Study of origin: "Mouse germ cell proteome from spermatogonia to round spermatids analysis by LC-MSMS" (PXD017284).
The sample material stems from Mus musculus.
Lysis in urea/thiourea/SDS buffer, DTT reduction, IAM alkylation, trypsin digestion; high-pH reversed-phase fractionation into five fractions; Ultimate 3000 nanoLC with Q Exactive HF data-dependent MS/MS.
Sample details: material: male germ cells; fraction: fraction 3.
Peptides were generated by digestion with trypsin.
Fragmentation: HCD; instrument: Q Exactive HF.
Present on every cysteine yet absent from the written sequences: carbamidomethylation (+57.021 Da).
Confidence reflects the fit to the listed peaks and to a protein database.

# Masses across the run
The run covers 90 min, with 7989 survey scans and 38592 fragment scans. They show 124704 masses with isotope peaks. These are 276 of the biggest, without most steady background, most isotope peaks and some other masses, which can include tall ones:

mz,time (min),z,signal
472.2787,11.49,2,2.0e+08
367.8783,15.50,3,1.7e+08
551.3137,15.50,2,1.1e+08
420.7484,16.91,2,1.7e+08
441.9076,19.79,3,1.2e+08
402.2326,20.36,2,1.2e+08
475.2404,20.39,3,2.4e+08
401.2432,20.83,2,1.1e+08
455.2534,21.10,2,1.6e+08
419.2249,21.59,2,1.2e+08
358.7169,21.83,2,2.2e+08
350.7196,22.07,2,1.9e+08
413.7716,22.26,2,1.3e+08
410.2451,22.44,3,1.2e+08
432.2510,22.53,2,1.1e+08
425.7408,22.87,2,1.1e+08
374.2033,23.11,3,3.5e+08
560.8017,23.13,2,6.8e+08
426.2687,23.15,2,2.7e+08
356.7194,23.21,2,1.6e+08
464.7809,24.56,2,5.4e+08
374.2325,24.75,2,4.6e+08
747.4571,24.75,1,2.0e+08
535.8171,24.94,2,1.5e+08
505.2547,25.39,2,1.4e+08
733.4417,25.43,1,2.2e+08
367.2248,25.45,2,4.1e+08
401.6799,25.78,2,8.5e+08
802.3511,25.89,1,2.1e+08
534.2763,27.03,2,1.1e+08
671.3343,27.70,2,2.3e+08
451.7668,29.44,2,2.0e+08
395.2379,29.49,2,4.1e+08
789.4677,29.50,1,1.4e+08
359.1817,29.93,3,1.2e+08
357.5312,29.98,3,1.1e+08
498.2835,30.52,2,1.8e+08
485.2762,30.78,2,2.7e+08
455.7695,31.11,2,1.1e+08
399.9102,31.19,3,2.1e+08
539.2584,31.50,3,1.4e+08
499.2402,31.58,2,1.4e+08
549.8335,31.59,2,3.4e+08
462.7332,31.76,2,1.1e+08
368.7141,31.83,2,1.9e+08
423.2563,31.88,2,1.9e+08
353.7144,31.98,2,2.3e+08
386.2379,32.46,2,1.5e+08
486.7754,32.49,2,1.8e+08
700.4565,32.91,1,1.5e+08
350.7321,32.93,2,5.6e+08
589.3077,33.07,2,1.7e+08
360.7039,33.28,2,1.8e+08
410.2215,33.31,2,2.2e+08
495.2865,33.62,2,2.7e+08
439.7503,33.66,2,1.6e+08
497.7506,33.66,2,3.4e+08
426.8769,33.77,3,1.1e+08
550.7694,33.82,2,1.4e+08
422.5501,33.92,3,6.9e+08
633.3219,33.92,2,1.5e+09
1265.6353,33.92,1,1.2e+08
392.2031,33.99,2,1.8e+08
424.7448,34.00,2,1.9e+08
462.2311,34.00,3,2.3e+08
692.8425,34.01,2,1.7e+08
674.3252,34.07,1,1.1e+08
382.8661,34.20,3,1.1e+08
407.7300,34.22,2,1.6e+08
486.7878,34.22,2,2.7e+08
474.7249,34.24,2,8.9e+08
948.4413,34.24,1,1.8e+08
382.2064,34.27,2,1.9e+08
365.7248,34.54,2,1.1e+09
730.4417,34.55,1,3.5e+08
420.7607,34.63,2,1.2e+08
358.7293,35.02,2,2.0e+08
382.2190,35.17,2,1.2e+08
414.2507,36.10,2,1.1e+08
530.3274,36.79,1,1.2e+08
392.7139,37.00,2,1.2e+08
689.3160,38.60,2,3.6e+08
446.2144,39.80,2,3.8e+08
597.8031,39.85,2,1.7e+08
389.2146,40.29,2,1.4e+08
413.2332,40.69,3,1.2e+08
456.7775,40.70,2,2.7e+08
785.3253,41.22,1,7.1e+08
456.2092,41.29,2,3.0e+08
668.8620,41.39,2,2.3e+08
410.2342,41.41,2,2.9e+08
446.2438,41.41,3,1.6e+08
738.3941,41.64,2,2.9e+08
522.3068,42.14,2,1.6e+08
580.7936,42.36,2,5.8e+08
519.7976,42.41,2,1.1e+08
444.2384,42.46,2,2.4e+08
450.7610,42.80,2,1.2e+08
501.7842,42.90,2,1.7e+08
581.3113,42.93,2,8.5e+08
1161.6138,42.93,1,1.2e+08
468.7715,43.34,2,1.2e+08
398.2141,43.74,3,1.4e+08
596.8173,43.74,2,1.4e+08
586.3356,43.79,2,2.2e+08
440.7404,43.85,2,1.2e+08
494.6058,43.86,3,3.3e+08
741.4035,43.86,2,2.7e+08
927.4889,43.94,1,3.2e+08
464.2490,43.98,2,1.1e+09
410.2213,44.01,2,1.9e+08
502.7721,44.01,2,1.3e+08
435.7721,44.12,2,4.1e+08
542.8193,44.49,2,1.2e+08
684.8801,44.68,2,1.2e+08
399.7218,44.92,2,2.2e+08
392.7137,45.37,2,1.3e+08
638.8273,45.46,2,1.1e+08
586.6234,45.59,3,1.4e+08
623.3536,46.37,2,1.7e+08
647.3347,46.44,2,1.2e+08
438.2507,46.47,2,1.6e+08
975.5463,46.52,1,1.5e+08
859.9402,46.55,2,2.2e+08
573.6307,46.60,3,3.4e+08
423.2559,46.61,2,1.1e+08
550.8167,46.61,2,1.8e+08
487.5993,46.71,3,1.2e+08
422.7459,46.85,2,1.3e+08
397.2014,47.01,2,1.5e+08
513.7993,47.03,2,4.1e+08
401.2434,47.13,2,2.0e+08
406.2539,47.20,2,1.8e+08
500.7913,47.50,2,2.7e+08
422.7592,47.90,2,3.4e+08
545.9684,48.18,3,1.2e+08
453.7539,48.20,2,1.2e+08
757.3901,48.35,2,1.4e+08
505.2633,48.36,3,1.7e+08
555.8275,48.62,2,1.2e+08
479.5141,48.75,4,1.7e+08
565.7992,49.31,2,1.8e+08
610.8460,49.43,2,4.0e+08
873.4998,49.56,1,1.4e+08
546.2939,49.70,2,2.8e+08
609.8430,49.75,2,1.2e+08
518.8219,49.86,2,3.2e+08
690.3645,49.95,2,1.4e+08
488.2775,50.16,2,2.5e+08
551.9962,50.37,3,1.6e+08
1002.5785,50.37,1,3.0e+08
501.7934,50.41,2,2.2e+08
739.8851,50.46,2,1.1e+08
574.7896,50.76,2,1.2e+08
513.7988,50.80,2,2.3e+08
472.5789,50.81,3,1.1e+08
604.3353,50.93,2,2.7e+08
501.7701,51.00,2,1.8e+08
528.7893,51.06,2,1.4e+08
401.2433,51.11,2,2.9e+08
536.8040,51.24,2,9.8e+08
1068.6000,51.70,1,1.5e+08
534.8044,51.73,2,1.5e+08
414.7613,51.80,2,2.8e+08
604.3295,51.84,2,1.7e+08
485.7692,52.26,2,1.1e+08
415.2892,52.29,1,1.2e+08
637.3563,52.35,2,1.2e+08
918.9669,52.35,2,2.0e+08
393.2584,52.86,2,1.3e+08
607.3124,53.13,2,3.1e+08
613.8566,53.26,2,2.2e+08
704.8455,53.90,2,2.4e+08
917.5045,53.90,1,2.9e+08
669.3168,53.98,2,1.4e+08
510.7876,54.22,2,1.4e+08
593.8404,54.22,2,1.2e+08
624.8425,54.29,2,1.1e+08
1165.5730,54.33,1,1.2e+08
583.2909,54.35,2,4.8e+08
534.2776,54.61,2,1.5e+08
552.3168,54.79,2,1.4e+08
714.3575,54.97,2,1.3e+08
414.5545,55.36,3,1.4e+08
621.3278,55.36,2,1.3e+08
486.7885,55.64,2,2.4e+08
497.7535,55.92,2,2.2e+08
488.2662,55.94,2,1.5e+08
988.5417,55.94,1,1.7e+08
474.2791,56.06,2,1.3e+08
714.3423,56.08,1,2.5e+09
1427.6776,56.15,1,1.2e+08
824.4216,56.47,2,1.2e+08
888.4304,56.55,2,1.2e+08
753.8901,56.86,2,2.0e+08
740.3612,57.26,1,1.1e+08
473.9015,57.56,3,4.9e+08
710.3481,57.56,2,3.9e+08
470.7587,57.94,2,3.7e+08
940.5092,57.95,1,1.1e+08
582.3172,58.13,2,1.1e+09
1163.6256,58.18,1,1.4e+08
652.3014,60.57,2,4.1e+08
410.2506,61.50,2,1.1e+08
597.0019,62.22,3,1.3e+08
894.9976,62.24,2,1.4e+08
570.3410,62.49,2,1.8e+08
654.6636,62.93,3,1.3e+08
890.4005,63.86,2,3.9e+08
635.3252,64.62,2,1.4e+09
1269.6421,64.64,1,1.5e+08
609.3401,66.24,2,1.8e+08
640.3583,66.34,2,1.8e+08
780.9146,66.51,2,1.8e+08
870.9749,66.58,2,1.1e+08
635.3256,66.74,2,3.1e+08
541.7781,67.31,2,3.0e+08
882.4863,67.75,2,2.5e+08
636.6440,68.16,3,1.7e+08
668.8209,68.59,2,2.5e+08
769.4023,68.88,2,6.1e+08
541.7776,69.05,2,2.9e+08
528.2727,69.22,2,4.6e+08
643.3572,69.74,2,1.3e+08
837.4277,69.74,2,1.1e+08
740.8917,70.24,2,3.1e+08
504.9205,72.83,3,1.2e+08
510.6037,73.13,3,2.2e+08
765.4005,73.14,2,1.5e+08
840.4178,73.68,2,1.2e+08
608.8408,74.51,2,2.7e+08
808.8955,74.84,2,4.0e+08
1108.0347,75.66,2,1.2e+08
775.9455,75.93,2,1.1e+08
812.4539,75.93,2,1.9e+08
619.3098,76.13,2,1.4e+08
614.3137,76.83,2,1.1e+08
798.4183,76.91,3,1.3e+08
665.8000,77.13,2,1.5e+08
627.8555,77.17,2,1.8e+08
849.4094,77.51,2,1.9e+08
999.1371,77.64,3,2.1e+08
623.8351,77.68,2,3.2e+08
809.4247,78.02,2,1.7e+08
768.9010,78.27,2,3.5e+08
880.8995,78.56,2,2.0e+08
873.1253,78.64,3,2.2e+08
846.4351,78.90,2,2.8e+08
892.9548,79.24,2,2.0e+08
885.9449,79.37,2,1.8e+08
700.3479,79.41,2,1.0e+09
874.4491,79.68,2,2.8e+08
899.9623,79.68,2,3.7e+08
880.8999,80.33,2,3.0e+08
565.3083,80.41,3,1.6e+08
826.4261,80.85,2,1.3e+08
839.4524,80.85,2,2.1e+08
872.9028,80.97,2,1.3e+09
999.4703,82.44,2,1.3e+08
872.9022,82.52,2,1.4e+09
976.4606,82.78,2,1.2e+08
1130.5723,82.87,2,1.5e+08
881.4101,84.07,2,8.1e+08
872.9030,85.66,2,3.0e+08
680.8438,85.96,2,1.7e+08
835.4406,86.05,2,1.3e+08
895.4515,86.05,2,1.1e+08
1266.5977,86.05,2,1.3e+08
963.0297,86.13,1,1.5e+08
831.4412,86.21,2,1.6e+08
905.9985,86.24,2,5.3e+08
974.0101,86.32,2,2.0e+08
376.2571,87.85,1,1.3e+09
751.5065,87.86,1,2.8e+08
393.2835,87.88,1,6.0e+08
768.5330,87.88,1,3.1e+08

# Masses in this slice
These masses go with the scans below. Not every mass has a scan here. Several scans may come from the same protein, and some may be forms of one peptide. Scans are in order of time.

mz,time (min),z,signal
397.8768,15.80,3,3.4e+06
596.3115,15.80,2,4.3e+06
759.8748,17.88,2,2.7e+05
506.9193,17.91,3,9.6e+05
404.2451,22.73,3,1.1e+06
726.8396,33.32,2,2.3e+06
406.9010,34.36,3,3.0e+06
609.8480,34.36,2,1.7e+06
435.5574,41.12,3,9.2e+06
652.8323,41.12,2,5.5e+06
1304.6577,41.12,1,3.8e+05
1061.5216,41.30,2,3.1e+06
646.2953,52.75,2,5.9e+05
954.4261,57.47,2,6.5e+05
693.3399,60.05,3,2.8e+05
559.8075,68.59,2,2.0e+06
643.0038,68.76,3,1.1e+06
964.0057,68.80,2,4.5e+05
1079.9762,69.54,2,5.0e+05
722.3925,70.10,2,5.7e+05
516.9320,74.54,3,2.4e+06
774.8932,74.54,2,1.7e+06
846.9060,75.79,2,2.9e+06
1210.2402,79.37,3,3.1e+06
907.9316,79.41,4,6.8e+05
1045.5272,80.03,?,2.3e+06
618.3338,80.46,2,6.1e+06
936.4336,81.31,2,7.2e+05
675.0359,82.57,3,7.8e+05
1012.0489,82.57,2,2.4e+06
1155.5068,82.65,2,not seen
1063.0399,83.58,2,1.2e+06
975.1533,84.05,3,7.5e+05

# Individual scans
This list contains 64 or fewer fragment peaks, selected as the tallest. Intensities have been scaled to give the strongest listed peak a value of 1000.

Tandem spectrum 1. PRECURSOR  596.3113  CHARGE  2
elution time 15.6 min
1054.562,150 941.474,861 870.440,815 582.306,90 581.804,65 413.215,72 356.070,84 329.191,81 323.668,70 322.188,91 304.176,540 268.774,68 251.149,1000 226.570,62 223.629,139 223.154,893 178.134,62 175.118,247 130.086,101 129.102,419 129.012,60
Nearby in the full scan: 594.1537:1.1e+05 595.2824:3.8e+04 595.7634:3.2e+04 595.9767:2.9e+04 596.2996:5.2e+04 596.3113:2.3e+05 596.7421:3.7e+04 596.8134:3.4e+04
Peak annotations: 175.118 [y1 +R], 870.440 [y9], 941.474 [y10 +A], 1054.562 [y11 +L], 251.149 [b2 +HL], 322.188 [b3 +A], 413.215 [y4-NH3], 304.176 [b3-H2O], 223.154 [a2]
Candidate: HLAPTGNAPASR, probability 0.90
Source protein: Polyadenylate-binding protein (Pabpc4, Q6PHQ9)

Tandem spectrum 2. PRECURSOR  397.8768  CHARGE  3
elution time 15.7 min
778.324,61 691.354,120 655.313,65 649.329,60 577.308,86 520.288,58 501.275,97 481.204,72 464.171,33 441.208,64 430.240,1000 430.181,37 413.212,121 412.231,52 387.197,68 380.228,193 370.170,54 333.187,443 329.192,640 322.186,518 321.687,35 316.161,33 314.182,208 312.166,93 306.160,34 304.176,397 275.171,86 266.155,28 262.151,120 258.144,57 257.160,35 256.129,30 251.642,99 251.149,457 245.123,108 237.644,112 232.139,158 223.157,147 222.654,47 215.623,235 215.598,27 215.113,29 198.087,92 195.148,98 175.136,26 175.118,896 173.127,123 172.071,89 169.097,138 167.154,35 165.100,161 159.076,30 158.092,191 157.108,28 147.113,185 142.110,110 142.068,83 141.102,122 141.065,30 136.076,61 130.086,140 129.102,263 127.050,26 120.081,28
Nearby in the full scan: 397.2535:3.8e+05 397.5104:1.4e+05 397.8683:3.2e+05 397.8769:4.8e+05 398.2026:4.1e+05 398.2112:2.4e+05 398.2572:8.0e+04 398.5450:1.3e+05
The same neutral mass as scan 1, in a different charge state and at about the same time. The peaks in common include that scan's b2, b3 and y1.
Peak annotations: 175.118 [y1 +R], 262.151 [y2 +S], 333.187 [y3 +A], 430.240 [y4 +P], 215.623 [y4²⁺], 501.275 [y5 +A], 387.197 [y8²⁺ +TGN], 251.149 [b2 +HL], 322.186 [b3 +A], 520.288 [b5 +PT], 577.308 [b6 +G], 691.354 [b7 +N], 157.108 [y1-H2O], 158.092 [y1-NH3], 245.123 [y2-NH3], 316.161 [y3-NH3], 412.231 [y4-H2O], 413.212 [y4-NH3], 655.313 [y7-NH3], 304.176 [b3-H2O], 251.642 [b5-H2O²⁺], 223.157 [a2], 141.065 [internal TG-H2O], 141.102 [internal AP-CO], 159.076 [internal TG], 169.097 [internal AP], 172.071 [internal GN], 256.129 [internal PTG], 370.170 [internal PTGN], 441.208 [internal PTGNA]
Candidate: HLAPTGNAPASR, probability 0.99
Source protein: Polyadenylate-binding protein (Pabpc4, Q6PHQ9)

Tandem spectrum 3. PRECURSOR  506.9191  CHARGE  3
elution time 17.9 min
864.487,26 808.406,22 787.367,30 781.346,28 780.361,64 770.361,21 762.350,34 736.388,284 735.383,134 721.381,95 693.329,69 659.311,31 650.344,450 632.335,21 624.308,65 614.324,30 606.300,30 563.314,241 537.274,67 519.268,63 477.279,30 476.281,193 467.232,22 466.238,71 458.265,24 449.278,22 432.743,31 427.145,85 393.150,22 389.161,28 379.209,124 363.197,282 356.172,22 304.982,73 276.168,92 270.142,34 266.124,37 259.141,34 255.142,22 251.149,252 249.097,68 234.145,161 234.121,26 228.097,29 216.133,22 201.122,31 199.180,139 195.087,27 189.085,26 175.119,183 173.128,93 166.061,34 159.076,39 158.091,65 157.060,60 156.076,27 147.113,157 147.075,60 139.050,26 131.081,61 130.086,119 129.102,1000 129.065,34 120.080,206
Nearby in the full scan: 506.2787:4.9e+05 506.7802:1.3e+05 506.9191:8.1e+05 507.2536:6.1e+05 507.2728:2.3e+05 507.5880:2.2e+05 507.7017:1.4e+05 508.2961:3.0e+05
Peak annotations: 175.119 [y1 +R], 276.168 [y2 +T], 363.197 [y3 +S], 476.281 [y4 +L], 563.314 [y5 +S], 650.344 [y6 +S], 721.381 [y7 +A], 808.406 [y8 +S], 251.149 [b2 +LH], 379.209 [b3 +Q], 466.238 [b4 +S], 537.274 [b5 +A], 624.308 [b6 +S], 356.172 [b7²⁺ +S], 158.091 [y1-NH3], 259.141 [y2-NH3], 458.265 [y4-H2O], 632.335 [y6-H2O], 519.268 [b5-H2O], 606.300 [b6-H2O], 693.329 [b7-H2O], 780.361 [b8-H2O], 781.346 [b8-NH3], 131.081 [internal SA-CO], 159.076 [internal SA], 173.128 [internal SL-CO], 189.085 [internal ST], 201.122 [internal SL], 266.124 [internal HQ]
Candidate: LHQSASSSASSLSTR, probability 0.99
Source protein: Rho guanine nucleotide exchange factor 11 (Arhgef11, Q68FM7)

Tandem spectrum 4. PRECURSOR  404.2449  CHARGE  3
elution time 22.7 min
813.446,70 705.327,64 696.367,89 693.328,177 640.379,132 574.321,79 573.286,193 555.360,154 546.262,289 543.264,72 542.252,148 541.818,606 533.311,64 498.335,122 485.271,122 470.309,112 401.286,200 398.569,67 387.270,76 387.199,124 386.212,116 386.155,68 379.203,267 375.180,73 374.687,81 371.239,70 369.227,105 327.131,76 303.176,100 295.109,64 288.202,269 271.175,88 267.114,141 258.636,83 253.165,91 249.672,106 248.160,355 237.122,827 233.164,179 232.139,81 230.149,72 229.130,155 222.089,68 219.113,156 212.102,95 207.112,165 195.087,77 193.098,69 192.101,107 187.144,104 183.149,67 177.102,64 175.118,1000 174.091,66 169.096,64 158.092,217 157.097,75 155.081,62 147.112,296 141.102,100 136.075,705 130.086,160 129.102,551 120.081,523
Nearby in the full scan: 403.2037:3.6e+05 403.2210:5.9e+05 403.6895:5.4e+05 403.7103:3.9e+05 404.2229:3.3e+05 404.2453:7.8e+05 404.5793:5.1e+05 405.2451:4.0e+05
Peak annotations: 175.118 [y1 +R], 288.202 [y2 +I], 401.286 [y3 +I], 498.335 [y4 +P], 249.672 [y4²⁺], 555.360 [y5 +G], 813.446 [y7 +EE], 485.271 [y8²⁺ +R], 541.818 [y9²⁺ +L], 158.092 [y1-NH3], 271.175 [y2-NH3], 696.367 [b6-NH3], 398.569 [p-NH3³⁺]
Candidate: KLREEGPIIR, probability 0.99
Source protein: Rho guanine nucleotide exchange factor 11 (Arhgef11, Q68FM7)

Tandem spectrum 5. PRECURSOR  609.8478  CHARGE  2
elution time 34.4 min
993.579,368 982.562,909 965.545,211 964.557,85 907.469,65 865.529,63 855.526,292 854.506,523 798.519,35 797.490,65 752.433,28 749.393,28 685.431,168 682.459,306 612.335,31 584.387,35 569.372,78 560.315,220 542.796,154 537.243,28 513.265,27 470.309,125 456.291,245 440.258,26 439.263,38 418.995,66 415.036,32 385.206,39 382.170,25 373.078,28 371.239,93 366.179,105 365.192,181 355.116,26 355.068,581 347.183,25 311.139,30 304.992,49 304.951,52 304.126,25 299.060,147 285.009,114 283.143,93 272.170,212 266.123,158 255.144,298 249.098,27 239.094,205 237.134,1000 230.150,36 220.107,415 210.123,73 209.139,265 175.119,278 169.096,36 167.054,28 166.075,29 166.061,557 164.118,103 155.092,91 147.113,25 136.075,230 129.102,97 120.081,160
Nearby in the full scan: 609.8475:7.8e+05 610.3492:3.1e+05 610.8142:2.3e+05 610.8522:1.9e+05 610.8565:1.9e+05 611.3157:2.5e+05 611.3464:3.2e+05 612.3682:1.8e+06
Peak annotations: 175.119 [y1 +R], 272.170 [y2 +P], 371.239 [y3 +V], 470.309 [y4 +V], 569.372 [y5 +V], 682.459 [y6 +L], 797.490 [y7 +D], 854.506 [y8 +G], 982.562 [y9 +Q], 560.315 [y10²⁺ +H], 237.134 [b2 +VH], 365.192 [b3 +Q], 537.243 [b5 +GD], 749.393 [b7 +LV], 255.144 [y2-NH3], 964.557 [y9-H2O], 965.545 [y9-NH3], 347.183 [b3-H2O], 209.139 [a2], 266.123 [internal HQ], 385.206 [internal GDLV]
Candidate: VHQGDLVVVPR, probability 0.99
Source protein: Glycerol-3-phosphate acyltransferase 2, mitochondrial (Gpat2, Q14DK4)

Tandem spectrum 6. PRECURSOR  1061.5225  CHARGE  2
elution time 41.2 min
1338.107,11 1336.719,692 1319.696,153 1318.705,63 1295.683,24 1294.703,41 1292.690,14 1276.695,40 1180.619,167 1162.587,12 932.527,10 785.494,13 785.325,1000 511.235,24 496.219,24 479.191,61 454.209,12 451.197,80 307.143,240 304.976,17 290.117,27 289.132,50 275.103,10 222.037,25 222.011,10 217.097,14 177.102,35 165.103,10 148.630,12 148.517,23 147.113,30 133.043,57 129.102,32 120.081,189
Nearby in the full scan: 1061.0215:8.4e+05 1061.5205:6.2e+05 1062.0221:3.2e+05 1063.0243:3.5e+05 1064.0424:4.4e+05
Peak annotations: none
Candidate: no peptide assigned

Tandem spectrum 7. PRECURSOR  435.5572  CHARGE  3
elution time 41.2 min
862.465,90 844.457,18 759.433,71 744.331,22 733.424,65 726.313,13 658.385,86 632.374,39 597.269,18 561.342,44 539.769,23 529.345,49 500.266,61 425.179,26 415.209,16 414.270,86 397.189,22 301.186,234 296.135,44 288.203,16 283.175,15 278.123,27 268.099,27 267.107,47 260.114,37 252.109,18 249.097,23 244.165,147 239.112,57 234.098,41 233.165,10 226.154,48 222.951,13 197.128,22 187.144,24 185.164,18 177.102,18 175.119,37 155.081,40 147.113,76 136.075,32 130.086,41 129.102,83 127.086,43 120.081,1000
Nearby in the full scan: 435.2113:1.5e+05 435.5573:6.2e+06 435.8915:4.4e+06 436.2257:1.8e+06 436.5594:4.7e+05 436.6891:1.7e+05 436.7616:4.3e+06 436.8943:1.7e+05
Peak annotations: 147.113 [y1 +K], 244.165 [y2 +P], 301.186 [y3 +G], 414.270 [y4 +L], 561.342 [y5 +F], 632.374 [y6 +A], 733.424 [y7 +T], 862.465 [y8 +E], 500.266 [y9²⁺ +H], 744.331 [b7], 129.102 [y1-H2O], 130.086 [y1-NH3], 226.154 [y2-H2O], 283.175 [y3-H2O], 844.457 [y8-H2O], 726.313 [b7-H2O], 177.102 [a2], 127.086 [internal GP-CO], 155.081 [internal GP], 239.112 [internal TH], 249.097 [internal HE-H2O], 267.107 [internal HE], 278.123 [internal GTH-H2O], 296.135 [internal GTH], 425.179 [internal GTHE], 120.081 [imm F]
Candidate: FGTHETAFLGPK, probability 0.99
Source protein: PC4 and SFRS1-interacting protein (Psip1, Q99JF8) (or a close relative)

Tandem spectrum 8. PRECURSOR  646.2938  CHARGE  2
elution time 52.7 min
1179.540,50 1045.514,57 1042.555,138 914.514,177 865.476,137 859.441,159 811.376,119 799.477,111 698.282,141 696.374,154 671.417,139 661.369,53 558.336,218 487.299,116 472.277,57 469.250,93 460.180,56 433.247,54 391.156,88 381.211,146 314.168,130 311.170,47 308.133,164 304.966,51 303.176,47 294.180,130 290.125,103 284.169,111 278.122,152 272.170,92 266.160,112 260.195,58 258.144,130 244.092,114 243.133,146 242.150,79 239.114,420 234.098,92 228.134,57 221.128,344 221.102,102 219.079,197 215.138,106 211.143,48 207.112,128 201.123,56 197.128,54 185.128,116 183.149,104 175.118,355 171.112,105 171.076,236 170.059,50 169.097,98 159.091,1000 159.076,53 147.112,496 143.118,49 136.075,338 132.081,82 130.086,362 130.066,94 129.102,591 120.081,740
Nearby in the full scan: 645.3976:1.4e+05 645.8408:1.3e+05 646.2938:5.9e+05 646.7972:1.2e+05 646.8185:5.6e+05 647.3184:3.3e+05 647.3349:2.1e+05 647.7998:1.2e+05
Peak annotations: 147.112 [y1 +K], 284.169 [y2 +H], 469.250 [y4 +GQ], 696.374 [y6 +NL], 859.441 [y7 +Y], 1045.514 [y8 +W], 129.102 [y1-H2O], 130.086 [y1-NH3], 266.160 [y2-H2O], 219.079 [a2], 136.075 [imm Y], 159.091 [imm W]
Candidate: DMWYNLGQHK, probability 0.99
Source protein: Dedicator of cytokinesis protein 1 (Dock1, Q8BUR4)

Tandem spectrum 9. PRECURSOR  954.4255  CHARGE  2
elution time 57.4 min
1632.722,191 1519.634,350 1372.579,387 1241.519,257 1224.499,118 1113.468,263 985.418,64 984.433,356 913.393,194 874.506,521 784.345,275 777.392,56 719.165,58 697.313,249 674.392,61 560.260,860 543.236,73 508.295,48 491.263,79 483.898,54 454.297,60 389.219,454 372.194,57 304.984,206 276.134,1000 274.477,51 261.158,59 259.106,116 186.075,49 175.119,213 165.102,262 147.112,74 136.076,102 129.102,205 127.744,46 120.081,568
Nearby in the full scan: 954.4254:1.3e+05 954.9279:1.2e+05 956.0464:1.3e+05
Peak annotations: 175.119 [y1 +R], 560.260 [y4 +PQC], 697.313 [y5 +H], 784.345 [y6 +S], 913.393 [y7 +E], 984.433 [y8 +A], 1113.468 [y9 +E], 1241.519 [y10 +Q], 1372.579 [y11 +M], 1519.634 [y12 +F], 1632.722 [y13 +L], 276.134 [b2 +FQ], 389.219 [b3 +L], 543.236 [y4-NH3], 1224.499 [y10-NH3], 259.106 [b2-NH3], 372.194 [b3-NH3], 261.158 [internal LF], 120.081 [imm F]
Candidate: FQLFMQEAESHPQCR, probability 0.99
Source protein: Rho guanine nucleotide exchange factor 11 (Arhgef11, Q68FM7)

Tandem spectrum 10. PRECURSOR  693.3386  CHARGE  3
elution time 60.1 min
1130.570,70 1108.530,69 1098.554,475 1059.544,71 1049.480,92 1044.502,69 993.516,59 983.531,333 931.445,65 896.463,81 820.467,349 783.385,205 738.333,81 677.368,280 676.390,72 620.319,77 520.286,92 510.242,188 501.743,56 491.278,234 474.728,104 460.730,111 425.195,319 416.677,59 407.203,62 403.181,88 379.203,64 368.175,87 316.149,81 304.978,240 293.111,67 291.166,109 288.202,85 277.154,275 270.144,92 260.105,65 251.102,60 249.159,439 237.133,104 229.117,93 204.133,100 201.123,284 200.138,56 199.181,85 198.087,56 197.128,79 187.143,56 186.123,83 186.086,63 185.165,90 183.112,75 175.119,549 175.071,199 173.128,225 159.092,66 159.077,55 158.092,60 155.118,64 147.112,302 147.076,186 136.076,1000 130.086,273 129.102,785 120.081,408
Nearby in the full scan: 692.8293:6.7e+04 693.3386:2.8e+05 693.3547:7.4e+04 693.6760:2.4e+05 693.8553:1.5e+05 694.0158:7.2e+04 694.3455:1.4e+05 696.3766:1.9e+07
Peak annotations: 147.112 [y1 +K], 204.133 [y2 +G], 291.166 [y3 +S], 491.278 [y5 +SL], 620.319 [y6 +E], 783.385 [y7 +Y], 896.463 [y8 +L], 1059.544 [y9 +Y], 1130.570 [y10 +A], 368.175 [b6²⁺], 425.195 [b7²⁺ +N], 474.728 [b8²⁺ +V], 510.242 [b9²⁺ +A], 129.102 [y1-H2O], 130.086 [y1-NH3], 186.123 [y2-H2O], 416.677 [b7-NH3²⁺], 136.076 [imm Y]
Candidate: KNEPEHNVAYLYESLSGK, probability 0.99
Source protein: E3 ubiquitin-protein ligase CHFR (Chfr, Q810L3)

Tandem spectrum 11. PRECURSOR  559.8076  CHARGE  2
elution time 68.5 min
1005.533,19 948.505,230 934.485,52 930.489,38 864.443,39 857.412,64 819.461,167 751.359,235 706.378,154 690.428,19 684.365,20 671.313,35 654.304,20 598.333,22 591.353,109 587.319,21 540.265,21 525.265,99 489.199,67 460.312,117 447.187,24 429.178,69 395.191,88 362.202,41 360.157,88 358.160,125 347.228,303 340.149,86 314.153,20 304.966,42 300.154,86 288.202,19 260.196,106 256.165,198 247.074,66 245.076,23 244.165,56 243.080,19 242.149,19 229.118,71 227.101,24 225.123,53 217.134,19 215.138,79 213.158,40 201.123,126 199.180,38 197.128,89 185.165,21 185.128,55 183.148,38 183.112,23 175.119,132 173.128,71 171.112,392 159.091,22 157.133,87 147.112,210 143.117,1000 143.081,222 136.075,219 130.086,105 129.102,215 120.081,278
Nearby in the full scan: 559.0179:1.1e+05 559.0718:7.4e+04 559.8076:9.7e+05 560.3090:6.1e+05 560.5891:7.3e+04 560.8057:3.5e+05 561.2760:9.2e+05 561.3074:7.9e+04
Peak annotations: 147.112 [y1 +K], 260.196 [y2 +L], 347.228 [y3 +S], 460.312 [y4 +I], 591.353 [y5 +M], 706.378 [y6 +N(+0.98)], 819.461 [y7 +L], 948.505 [y8 +E], 171.112 [b2 +AV], 300.154 [b3 +E], 129.102 [y1-H2O], 130.086 [y1-NH3], 930.489 [y8-H2O], 143.117 [a2], 173.128 [internal IS-CO], 183.112 [internal IS-H2O], 201.123 [internal IS], 229.118 [internal VE], 247.074 [internal N(+0.98)M], 340.149 [internal ELN(+0.98)-H2O], 358.160 [internal ELN(+0.98)], 360.157 [internal LN(+0.98)M], 447.187 [internal N(+0.98)MIS], 489.199 [internal ELN(+0.98)M]
Candidate: AVELN(+0.98)MISLK, probability 0.99
Source protein: Phosphoserine aminotransferase (Psat1, Q99K85)

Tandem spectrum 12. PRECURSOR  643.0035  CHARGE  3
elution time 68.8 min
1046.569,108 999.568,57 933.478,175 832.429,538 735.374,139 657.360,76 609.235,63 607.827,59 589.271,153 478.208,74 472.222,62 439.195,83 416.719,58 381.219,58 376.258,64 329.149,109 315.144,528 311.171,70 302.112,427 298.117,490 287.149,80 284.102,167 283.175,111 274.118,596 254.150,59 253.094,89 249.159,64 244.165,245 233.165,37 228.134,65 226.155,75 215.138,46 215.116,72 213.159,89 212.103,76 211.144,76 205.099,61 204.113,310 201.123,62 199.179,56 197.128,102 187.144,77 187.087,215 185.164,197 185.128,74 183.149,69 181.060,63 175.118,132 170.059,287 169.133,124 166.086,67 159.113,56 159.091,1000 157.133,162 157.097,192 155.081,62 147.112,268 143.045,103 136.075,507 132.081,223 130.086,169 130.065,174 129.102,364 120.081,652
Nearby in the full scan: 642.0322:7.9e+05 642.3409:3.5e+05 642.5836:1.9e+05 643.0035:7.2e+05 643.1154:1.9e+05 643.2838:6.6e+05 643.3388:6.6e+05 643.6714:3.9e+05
Peak annotations: 147.112 [y1 +K], 244.165 [y2 +P], 381.219 [y3 +H], 735.374 [y6 +PQE], 832.429 [y7 +P], 416.719 [y7²⁺], 933.478 [y8 +T], 1046.569 [y9 +L], 302.112 [b2 +DW], 472.222 [b4 +LG], 129.102 [y1-H2O], 130.086 [y1-NH3], 226.155 [y2-H2O], 284.102 [b2-H2O], 274.118 [a2], 212.103 [internal GGP], 254.150 [internal GPV], 311.171 [internal VGGP], 589.271 [internal PPQEH], 159.091 [imm W]
Candidate: DWLGVGGPVLTPPQEHPK, probability 0.99
Source protein: Single-strand selective monofunctional uracil DNA glycosylase (Smug1, Q6P5C5)

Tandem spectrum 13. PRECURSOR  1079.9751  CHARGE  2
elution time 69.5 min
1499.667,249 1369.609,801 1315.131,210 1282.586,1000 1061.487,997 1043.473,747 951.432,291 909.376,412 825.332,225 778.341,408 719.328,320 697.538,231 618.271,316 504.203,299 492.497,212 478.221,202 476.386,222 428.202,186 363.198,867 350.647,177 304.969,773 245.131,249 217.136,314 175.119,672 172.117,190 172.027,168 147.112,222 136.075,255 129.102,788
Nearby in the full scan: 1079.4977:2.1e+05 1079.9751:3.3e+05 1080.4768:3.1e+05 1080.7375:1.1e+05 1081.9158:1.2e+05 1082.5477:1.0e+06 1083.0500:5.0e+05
Peak annotations: 175.119 [y1 +R], 363.198 [y3 +ST], 478.221 [y4 +N(+0.98)], 778.341 [y6 +WN], 909.376 [y7 +M], 1282.586 [y10 +PYL], 1369.609 [y11 +S], 245.131 [b2 +ML], 428.202 [b4-H2O], 217.136 [a2], 136.075 [imm Y]
Candidate: MLNSNTESPYLMWNN(+0.98)STR, probability 0.90
Source protein: DnaJ heat shock protein family (Hsp40) member C13 (Dnajc13, D4AFX7)

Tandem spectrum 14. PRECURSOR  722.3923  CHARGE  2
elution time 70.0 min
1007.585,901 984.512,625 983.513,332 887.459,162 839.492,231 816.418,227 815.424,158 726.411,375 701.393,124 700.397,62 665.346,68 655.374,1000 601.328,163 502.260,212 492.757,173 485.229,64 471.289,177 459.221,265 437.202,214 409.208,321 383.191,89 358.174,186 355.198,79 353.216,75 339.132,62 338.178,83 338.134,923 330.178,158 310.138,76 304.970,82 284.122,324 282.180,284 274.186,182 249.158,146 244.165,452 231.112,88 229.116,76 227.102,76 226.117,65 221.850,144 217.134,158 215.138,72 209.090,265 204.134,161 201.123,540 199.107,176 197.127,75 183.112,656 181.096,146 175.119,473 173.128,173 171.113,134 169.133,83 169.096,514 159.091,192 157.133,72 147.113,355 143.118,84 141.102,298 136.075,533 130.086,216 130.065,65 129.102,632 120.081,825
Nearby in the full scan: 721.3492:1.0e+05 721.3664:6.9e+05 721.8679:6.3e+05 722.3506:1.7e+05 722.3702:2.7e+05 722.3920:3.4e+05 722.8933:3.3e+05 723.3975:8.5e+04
Peak annotations: 147.113 [y1 +K], 204.134 [y2 +G], 471.289 [y5 +GPL], 655.374 [y7 +PS], 726.411 [y8 +A], 839.492 [y9 +L], 1007.585 [y11 +PA], 209.090 [b2 +(-17.03)-QP], 338.134 [b3 +E], 437.202 [b4 +V], 129.102 [y1-H2O], 130.086 [y1-NH3], 355.198 [y8-NH3²⁺], 181.096 [a2], 310.138 [a3], 409.208 [a4], 282.180 [internal PAL], 353.216 [internal PALA]
Candidate: (-17.03)-QPEVPALAPSGPLGK, probability 0.99
Source protein: Putative monooxygenase p33MONOX (P33monox, Q9DBN4)

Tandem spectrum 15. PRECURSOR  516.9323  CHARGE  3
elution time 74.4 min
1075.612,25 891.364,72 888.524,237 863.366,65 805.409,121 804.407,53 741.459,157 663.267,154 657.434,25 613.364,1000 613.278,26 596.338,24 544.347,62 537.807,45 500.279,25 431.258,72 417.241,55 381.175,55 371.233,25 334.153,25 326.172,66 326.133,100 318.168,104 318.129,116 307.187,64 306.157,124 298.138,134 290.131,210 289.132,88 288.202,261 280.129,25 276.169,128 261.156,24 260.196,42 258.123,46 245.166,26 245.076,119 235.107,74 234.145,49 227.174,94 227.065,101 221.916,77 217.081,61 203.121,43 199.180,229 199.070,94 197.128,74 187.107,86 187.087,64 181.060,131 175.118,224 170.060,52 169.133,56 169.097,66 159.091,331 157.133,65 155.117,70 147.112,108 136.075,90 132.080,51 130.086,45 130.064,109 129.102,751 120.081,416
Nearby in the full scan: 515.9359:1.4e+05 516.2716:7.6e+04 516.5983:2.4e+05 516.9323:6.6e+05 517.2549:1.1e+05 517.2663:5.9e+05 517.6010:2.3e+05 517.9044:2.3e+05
Peak annotations: 175.118 [y1 +R], 288.202 [y2 +L], 417.241 [y3 +E], 613.364 [y5 +PV], 307.187 [y5²⁺], 741.459 [y6 +K], 371.233 [y6²⁺], 888.524 [y7 +F], 537.807 [y8²⁺ +W], 245.076 [b2 +ED], 596.338 [y5-NH3], 227.065 [b2-H2O], 326.133 [b3-H2O], 217.081 [a2], 169.133 [internal PV-CO], 197.128 [internal PV], 276.169 [internal FK], 306.157 [internal WF-CO], 326.172 [internal PVE], 334.153 [internal WF], 120.081 [imm F], 159.091 [imm W]
Candidate: EDVMWFKPVELR, probability 0.99
Source protein: Pre-rRNA-processing protein TSR1 homolog (Tsr1, Q5SWD9)

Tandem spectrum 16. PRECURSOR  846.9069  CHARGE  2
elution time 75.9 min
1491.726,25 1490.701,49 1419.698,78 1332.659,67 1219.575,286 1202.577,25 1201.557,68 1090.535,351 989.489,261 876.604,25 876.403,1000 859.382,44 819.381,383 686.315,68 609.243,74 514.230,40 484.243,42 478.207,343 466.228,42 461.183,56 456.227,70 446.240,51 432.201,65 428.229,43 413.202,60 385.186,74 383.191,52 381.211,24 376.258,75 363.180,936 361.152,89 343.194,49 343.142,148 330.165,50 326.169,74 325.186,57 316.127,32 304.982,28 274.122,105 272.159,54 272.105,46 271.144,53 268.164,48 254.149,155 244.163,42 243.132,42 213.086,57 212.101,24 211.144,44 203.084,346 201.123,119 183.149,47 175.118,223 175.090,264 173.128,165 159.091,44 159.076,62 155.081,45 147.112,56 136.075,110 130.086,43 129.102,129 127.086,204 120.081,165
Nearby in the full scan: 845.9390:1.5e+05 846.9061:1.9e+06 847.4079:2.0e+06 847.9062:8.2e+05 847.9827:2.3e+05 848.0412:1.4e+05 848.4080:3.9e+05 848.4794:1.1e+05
Peak annotations: 175.118 [y1 +R], 363.180 [y3 +GM], 478.207 [y4 +N(+0.98)], 609.243 [y5 +M], 819.381 [y7 +PL], 876.403 [y8 +G], 989.489 [y9 +I], 1090.535 [y10 +T], 1219.575 [y11 +E], 1332.659 [y12 +L], 1419.698 [y13 +S], 203.084 [b2 +AM], 274.122 [b3 +A], 361.152 [b4 +S], 461.183 [y4-NH3], 859.382 [y8-NH3], 1201.557 [y11-H2O], 343.142 [b4-H2O], 456.227 [b5-H2O], 686.315 [b7-H2O], 175.090 [a2], 127.086 [internal GP-CO], 155.081 [internal GP], 159.076 [internal AS], 173.128 [internal SL-CO], 183.149 [internal PL-CO], 201.123 [internal SL], 211.144 [internal PL], 243.132 [internal LE], 254.149 [internal ASL-H2O], 268.164 [internal IGP], 272.159 [internal ASL], 330.165 [internal SLE], 514.230 [internal PLMN(+0.98)G]
Candidate: AMASLETIGPLMN(+0.98)GMR, probability 0.99
Source protein: DnaJ heat shock protein family (Hsp40) member C13 (Dnajc13, D4AFX7)

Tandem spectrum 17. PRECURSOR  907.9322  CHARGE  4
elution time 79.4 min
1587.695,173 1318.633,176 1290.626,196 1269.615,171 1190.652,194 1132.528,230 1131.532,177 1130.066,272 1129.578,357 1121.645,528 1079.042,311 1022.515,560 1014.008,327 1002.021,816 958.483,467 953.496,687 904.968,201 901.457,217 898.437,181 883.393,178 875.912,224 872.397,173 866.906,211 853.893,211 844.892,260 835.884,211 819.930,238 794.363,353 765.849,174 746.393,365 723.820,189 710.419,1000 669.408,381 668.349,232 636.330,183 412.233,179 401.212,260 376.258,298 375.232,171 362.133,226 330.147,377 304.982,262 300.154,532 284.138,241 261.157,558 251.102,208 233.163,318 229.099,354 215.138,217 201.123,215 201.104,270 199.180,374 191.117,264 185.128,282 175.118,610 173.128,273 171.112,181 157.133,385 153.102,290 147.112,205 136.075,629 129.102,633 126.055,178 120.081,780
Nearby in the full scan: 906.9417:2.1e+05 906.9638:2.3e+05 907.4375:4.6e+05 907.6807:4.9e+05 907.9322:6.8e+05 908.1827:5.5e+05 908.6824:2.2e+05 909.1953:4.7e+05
Peak annotations: 175.118 [y1 +R], 401.212 [y3 +PE], 710.419 [y6 +PVI], 1121.645 [y9 +PWK], 904.968 [y16²⁺], 953.496 [y17²⁺ +P], 1002.021 [y18²⁺ +P], 668.349 [y18³⁺], 201.104 [b2-H2O], 191.117 [a2], 300.154 [internal DAL], 330.147 [internal PMT], 412.233 [internal PWK], 120.081 [imm F], 136.075 [imm Y]
Candidate: AFSYDDALEDPAPMTPPPSDMGSIPWKPVIPER selected as M+2, probability 0.90
Source protein: Putative monooxygenase p33MONOX (P33monox, Q9DBN4)

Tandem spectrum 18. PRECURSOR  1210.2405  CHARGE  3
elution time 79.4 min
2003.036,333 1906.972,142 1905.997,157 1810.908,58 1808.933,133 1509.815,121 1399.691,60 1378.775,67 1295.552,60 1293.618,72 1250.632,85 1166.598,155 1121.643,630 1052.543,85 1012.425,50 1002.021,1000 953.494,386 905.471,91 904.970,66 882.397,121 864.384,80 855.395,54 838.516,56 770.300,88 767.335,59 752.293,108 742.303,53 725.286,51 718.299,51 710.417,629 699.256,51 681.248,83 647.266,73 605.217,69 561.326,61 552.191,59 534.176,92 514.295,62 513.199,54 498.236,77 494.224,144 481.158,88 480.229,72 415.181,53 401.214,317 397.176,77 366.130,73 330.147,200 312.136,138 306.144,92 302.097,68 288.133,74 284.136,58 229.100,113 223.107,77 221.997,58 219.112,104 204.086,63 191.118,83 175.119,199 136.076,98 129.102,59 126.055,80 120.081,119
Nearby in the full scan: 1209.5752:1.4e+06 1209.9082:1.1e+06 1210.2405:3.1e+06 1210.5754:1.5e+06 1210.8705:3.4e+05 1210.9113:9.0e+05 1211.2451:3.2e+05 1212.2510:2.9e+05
Peak annotations: 175.119 [y1 +R], 401.214 [y3 +PE], 514.295 [y4 +I], 710.417 [y6 +PV], 838.516 [y7 +K], 1121.643 [y9 +PW], 561.326 [y9²⁺], 1378.775 [y12 +GSI], 1509.815 [y13 +M], 1808.933 [y16 +PSD], 904.970 [y16²⁺], 1905.997 [y17 +P], 953.494 [y17²⁺], 2003.036 [y18 +P], 1002.021 [y18²⁺], 1052.543 [y19²⁺ +T], 1166.598 [y21²⁺ +PM], 1250.632 [y23²⁺ +PA], 219.112 [b2 +AF], 306.144 [b3 +S], 699.256 [b6 +YDD], 770.300 [b7 +A], 1012.425 [b9 +LE], 1295.552 [b12 +DPA], 288.133 [b3-H2O], 681.248 [b6-H2O], 752.293 [b7-H2O], 191.118 [a2], 742.303 [a7], 229.100 [internal PM], 284.136 [internal PW], 302.097 [internal DDA], 312.136 [internal PMT-H2O], 330.147 [internal PMT], 366.130 [internal SYD], 415.181 [internal DDAL], 481.158 [internal SYDD], 494.224 [internal PPPSD], 498.236 [internal PAPMT], 513.199 [internal FSYD], 120.081 [imm F], 136.076 [imm Y], 905.471 [y16²⁺ isotope]
Candidate: AFSYDDALEDPAPMTPPPSDMGSIPWKPVIPER selected as M+2, probability 0.99
Source protein: Putative monooxygenase p33MONOX (P33monox, Q9DBN4)

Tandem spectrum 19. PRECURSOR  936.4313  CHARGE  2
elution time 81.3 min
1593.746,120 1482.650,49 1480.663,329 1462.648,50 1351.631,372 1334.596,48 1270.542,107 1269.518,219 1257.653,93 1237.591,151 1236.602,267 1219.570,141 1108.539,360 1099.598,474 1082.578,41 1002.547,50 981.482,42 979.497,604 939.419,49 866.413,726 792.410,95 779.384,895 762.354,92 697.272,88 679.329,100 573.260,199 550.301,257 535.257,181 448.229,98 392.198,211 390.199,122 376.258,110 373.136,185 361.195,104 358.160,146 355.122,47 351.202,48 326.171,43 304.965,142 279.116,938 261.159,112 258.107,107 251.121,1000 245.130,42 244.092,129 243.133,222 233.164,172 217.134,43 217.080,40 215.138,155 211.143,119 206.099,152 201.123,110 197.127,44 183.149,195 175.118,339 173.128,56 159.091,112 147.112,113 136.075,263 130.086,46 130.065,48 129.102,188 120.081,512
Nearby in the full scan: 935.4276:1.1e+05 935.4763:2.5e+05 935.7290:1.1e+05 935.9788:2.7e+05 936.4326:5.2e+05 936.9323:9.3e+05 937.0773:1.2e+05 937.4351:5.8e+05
Peak annotations: 175.118 [y1 +R], 361.195 [y2 +W], 448.229 [y3 +S], 535.257 [y4 +S], 779.384 [y6 +PF], 866.413 [y7 +S], 979.497 [y8 +L], 1108.539 [y9 +E], 1236.602 [y10 +Q], 1351.631 [y11 +D], 1480.663 [y12 +E], 1593.746 [y13 +L], 279.116 [b2 +MF], 392.198 [b3 +L], 762.354 [y6-NH3], 1219.570 [y10-NH3], 1334.596 [y11-NH3], 1462.648 [y12-H2O], 251.121 [a2], 173.128 [internal LS-CO], 201.123 [internal LS], 215.138 [internal LE-CO], 217.134 [internal PF-CO], 233.164 [internal FL-CO], 243.133 [internal LE], 244.092 [internal DQ], 245.130 [internal PF], 258.107 [internal QE], 261.159 [internal FL], 355.122 [internal EDQ-H2O], 358.160 [internal LED], 373.136 [internal EDQ], 390.199 [internal FLE], 120.081 [imm F], 159.091 [imm W]
Candidate: MFLEDQELSPFSSWR, probability 0.99
Source protein: Intercellular adhesion molecule 1 (Tcam1, Q99NB3)

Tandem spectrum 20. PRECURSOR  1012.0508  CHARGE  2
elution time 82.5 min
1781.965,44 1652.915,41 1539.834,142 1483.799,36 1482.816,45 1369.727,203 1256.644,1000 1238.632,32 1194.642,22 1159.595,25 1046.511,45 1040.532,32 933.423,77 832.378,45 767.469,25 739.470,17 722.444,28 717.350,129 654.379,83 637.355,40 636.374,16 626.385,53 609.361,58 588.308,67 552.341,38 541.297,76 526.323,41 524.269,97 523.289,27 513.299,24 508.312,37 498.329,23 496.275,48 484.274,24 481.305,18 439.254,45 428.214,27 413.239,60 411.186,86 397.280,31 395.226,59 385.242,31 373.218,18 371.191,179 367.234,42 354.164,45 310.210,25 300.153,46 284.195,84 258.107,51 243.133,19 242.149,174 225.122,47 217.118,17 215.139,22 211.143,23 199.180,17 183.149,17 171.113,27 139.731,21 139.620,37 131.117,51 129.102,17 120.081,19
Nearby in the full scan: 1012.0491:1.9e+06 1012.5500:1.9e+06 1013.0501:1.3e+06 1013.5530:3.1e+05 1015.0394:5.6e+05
Peak annotations: 217.118 [y2 +PT], 373.218 [y3 +R], 588.308 [y6 +GSA], 717.350 [y7 +E], 832.378 [y8 +D], 933.423 [y9 +T], 1046.511 [y10 +L], 1159.595 [y11 +L], 1256.644 [y12 +P], 1369.727 [y13 +L], 1482.816 [y14 +L], 1539.834 [y15 +G], 1652.915 [y16 +L], 1781.965 [y17 +E], 242.149 [b2 +LQ], 371.191 [b3 +E], 484.274 [b4 +L], 541.297 [b5 +G], 654.379 [b6 +L], 767.469 [b7 +L], 1238.632 [y12-H2O], 225.122 [b2-NH3], 354.164 [b3-NH3], 523.289 [b5-H2O], 524.269 [b5-NH3], 636.374 [b6-H2O], 637.355 [b6-NH3], 513.299 [a5], 626.385 [a6], 739.470 [a7], 171.113 [internal LG], 183.149 [internal LP-CO], 211.143 [internal LP], 215.139 [internal LT], 243.133 [internal EL], 258.107 [internal QE], 284.195 [internal LGL], 300.153 [internal ELG], 397.280 [internal LGLL], 413.239 [internal ELGL], 428.214 [internal QELG]
Candidate: LQELGLLPLLTDEGSARPT, probability 0.99
Source protein: Single-strand selective monofunctional uracil DNA glycosylase (Smug1, Q6P5C5)

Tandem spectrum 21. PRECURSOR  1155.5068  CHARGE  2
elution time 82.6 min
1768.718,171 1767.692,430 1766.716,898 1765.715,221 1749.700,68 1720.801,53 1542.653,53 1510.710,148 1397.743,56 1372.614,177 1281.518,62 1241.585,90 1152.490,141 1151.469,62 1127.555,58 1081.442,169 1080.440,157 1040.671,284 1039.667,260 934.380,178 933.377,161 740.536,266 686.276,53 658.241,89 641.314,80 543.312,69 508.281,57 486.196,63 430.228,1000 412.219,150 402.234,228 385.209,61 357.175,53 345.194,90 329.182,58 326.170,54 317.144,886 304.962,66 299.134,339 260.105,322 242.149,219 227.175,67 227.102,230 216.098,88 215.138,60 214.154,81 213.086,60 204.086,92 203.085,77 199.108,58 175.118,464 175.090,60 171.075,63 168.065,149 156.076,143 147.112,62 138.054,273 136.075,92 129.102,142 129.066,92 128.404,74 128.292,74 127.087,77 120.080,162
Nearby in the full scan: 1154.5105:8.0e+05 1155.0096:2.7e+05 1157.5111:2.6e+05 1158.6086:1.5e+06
Peak annotations: none
Candidate: no peptide assigned

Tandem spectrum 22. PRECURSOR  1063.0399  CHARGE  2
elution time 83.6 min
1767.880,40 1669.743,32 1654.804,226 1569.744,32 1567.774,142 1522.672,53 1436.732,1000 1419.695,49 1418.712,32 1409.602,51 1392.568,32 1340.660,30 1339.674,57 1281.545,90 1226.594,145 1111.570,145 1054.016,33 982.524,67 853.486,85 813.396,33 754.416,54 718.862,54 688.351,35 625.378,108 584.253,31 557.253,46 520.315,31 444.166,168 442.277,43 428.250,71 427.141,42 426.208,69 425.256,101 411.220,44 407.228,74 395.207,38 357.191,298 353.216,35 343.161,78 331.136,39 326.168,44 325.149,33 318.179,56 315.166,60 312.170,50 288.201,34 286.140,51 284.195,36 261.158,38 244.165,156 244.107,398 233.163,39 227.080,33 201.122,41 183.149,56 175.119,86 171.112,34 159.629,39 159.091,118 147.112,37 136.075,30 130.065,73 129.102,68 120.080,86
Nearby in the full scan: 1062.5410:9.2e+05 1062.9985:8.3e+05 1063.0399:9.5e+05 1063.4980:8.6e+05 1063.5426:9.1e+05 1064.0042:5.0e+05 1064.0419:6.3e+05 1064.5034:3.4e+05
Peak annotations: 175.119 [y1 +R], 288.201 [y2 +L], 425.256 [y3 +H], 625.378 [y5 +SL], 754.416 [y6 +E], 853.486 [y7 +V], 982.524 [y8 +E], 1111.570 [y9 +E], 1226.594 [y10 +D], 1339.674 [y11 +I], 1436.732 [y12 +P], 718.862 [y12²⁺], 1567.774 [y13 +M], 1654.804 [y14 +S], 1767.880 [y15 +L], 244.107 [b2 +WG], 357.191 [b3 +L], 688.351 [b6 +LSM], 1418.712 [y12-H2O], 1419.695 [y12-NH3], 1054.016 [p-NH3²⁺], 171.112 [internal GL], 201.122 [internal LS], 284.195 [internal GLL], 326.168 [internal PID], 584.253 [internal PIDEE], 159.091 [imm W]
Candidate: WGLLSMPIDEEVESLHLR selected as M+1, probability 0.99
Source protein: DnaJ heat shock protein family (Hsp40) member C13 (Dnajc13, D4AFX7)

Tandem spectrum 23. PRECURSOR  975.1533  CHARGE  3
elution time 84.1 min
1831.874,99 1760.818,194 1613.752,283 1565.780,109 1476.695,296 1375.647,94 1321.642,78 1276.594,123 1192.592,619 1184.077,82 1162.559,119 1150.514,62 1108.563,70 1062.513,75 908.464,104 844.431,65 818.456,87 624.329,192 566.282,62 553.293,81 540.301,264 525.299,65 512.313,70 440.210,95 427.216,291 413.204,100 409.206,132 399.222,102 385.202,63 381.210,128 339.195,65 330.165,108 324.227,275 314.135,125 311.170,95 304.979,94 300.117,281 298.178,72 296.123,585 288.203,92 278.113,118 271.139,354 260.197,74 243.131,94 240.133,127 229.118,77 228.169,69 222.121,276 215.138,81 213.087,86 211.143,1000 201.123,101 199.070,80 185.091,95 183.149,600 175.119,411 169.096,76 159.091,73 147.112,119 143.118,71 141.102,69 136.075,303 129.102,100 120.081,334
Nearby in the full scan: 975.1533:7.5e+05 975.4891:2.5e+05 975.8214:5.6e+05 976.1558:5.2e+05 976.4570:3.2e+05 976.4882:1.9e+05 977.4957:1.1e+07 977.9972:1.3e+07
Peak annotations: 175.119 [y1 +R], 288.203 [y2 +L], 1162.559 [y10], 1276.594 [y11 +N], 1375.647 [y12 +V], 1476.695 [y13 +T], 1613.752 [y14 +H], 1760.818 [y15 +F], 1831.874 [y16 +A], 1108.563 [y20²⁺], 1192.592 [y22²⁺ +PA], 314.135 [b3 +ESP], 427.216 [b4 +L], 540.301 [b5 +L], 1184.077 [y22-NH3²⁺], 199.070 [b2-H2O], 296.123 [b3-H2O], 409.206 [b4-H2O], 399.222 [a4], 240.133 [internal PAA], 298.178 [internal SPL], 311.170 [internal PAAA], 324.227 [internal PLL], 440.210 [internal PAAAE], 553.293 [internal PAAAEL], 120.081 [imm F]
Candidate: ESPLLPAAAELAFHTVNCSALNAEELR, probability 0.99
Source protein: DnaJ heat shock protein family (Hsp40) member C13 (Dnajc13, D4AFX7)

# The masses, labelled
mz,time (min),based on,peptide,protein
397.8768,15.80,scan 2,HLAPTGNAPASR,Pabpc4
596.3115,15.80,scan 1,HLAPTGNAPASR,Pabpc4
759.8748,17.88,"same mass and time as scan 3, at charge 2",LHQSASSSASSLSTR,Arhgef11
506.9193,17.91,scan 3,LHQSASSSASSLSTR,Arhgef11
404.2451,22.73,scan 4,KLREEGPIIR,Arhgef11
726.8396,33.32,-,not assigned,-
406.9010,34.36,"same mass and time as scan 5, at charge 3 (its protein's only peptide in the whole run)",VHQGDLVVVPR,Gpat2 (rests on one peptide)
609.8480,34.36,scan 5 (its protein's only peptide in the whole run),VHQGDLVVVPR,Gpat2 (rests on one peptide)
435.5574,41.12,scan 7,FGTHETAFLGPK,Psip1 (or a close relative)
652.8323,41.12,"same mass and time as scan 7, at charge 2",FGTHETAFLGPK,Psip1 (or a close relative)
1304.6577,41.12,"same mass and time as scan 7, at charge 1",FGTHETAFLGPK,Psip1 (or a close relative)
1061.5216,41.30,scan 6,not assigned,-
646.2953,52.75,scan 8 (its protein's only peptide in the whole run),DMWYNLGQHK,Dock1 (rests on one peptide)
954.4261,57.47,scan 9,FQLFMQEAESHPQCR,Arhgef11
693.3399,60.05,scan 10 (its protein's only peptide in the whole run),KNEPEHNVAYLYESLSGK,Chfr (rests on one peptide)
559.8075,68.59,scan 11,AVELN(+0.98)MISLK,Psat1
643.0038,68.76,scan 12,DWLGVGGPVLTPPQEHPK,Smug1
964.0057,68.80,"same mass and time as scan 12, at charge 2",DWLGVGGPVLTPPQEHPK,Smug1
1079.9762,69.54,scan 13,MLNSNTESPYLMWNN(+0.98)STR,Dnajc13
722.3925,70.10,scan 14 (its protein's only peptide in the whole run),(-17.03)-QPEVPALAPSGPLGK,P33monox (rests on one peptide)
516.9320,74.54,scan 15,EDVMWFKPVELR,Tsr1
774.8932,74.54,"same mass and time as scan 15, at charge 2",EDVMWFKPVELR,Tsr1
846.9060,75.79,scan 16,AMASLETIGPLMN(+0.98)GMR,Dnajc13
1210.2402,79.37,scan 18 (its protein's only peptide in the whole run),AFSYDDALEDPAPMTPPPSDMGSIPWKPVIPER selected as M+2,P33monox (rests on one peptide)
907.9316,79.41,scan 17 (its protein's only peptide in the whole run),AFSYDDALEDPAPMTPPPSDMGSIPWKPVIPER selected as M+2,P33monox (rests on one peptide)
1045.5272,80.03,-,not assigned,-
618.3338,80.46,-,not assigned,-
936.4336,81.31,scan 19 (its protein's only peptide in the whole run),MFLEDQELSPFSSWR,Tcam1 (rests on one peptide)
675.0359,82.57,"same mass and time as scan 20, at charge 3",LQELGLLPLLTDEGSARPT,Smug1
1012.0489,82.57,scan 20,LQELGLLPLLTDEGSARPT,Smug1
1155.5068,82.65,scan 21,not assigned,-
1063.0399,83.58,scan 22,WGLLSMPIDEEVESLHLR selected as M+1,Dnajc13
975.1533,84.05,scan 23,ESPLLPAAAELAFHTVNCSALNAEELR,Dnajc13

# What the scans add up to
- Scans 3, 4 and 9: 3 peptides of Rho guanine nucleotide exchange factor 11 (Arhgef11, Q68FM7). These scans cover residues 678-692, 828-837 and 883-897 of its 1552 residues.
- Scans 12 and 20: 2 peptides of Single-strand selective monofunctional uracil DNA glycosylase (Smug1, Q6P5C5). These scans cover residues 108-125 and 261-279 of its 279 residues.
- Scans 13, 16, 22 and 23: 4 peptides of DnaJ heat shock protein family (Hsp40) member C13 (Dnajc13, D4AFX7). These scans cover residues 343-360, 1420-1446, 1637-1654 and 2090-2105 of its 2248 residues.
- Scans 14, 17 and 18: 2 peptides of Putative monooxygenase p33MONOX (P33monox, Q9DBN4). These scans cover residues 5-19 and 30-62 of its 303 residues.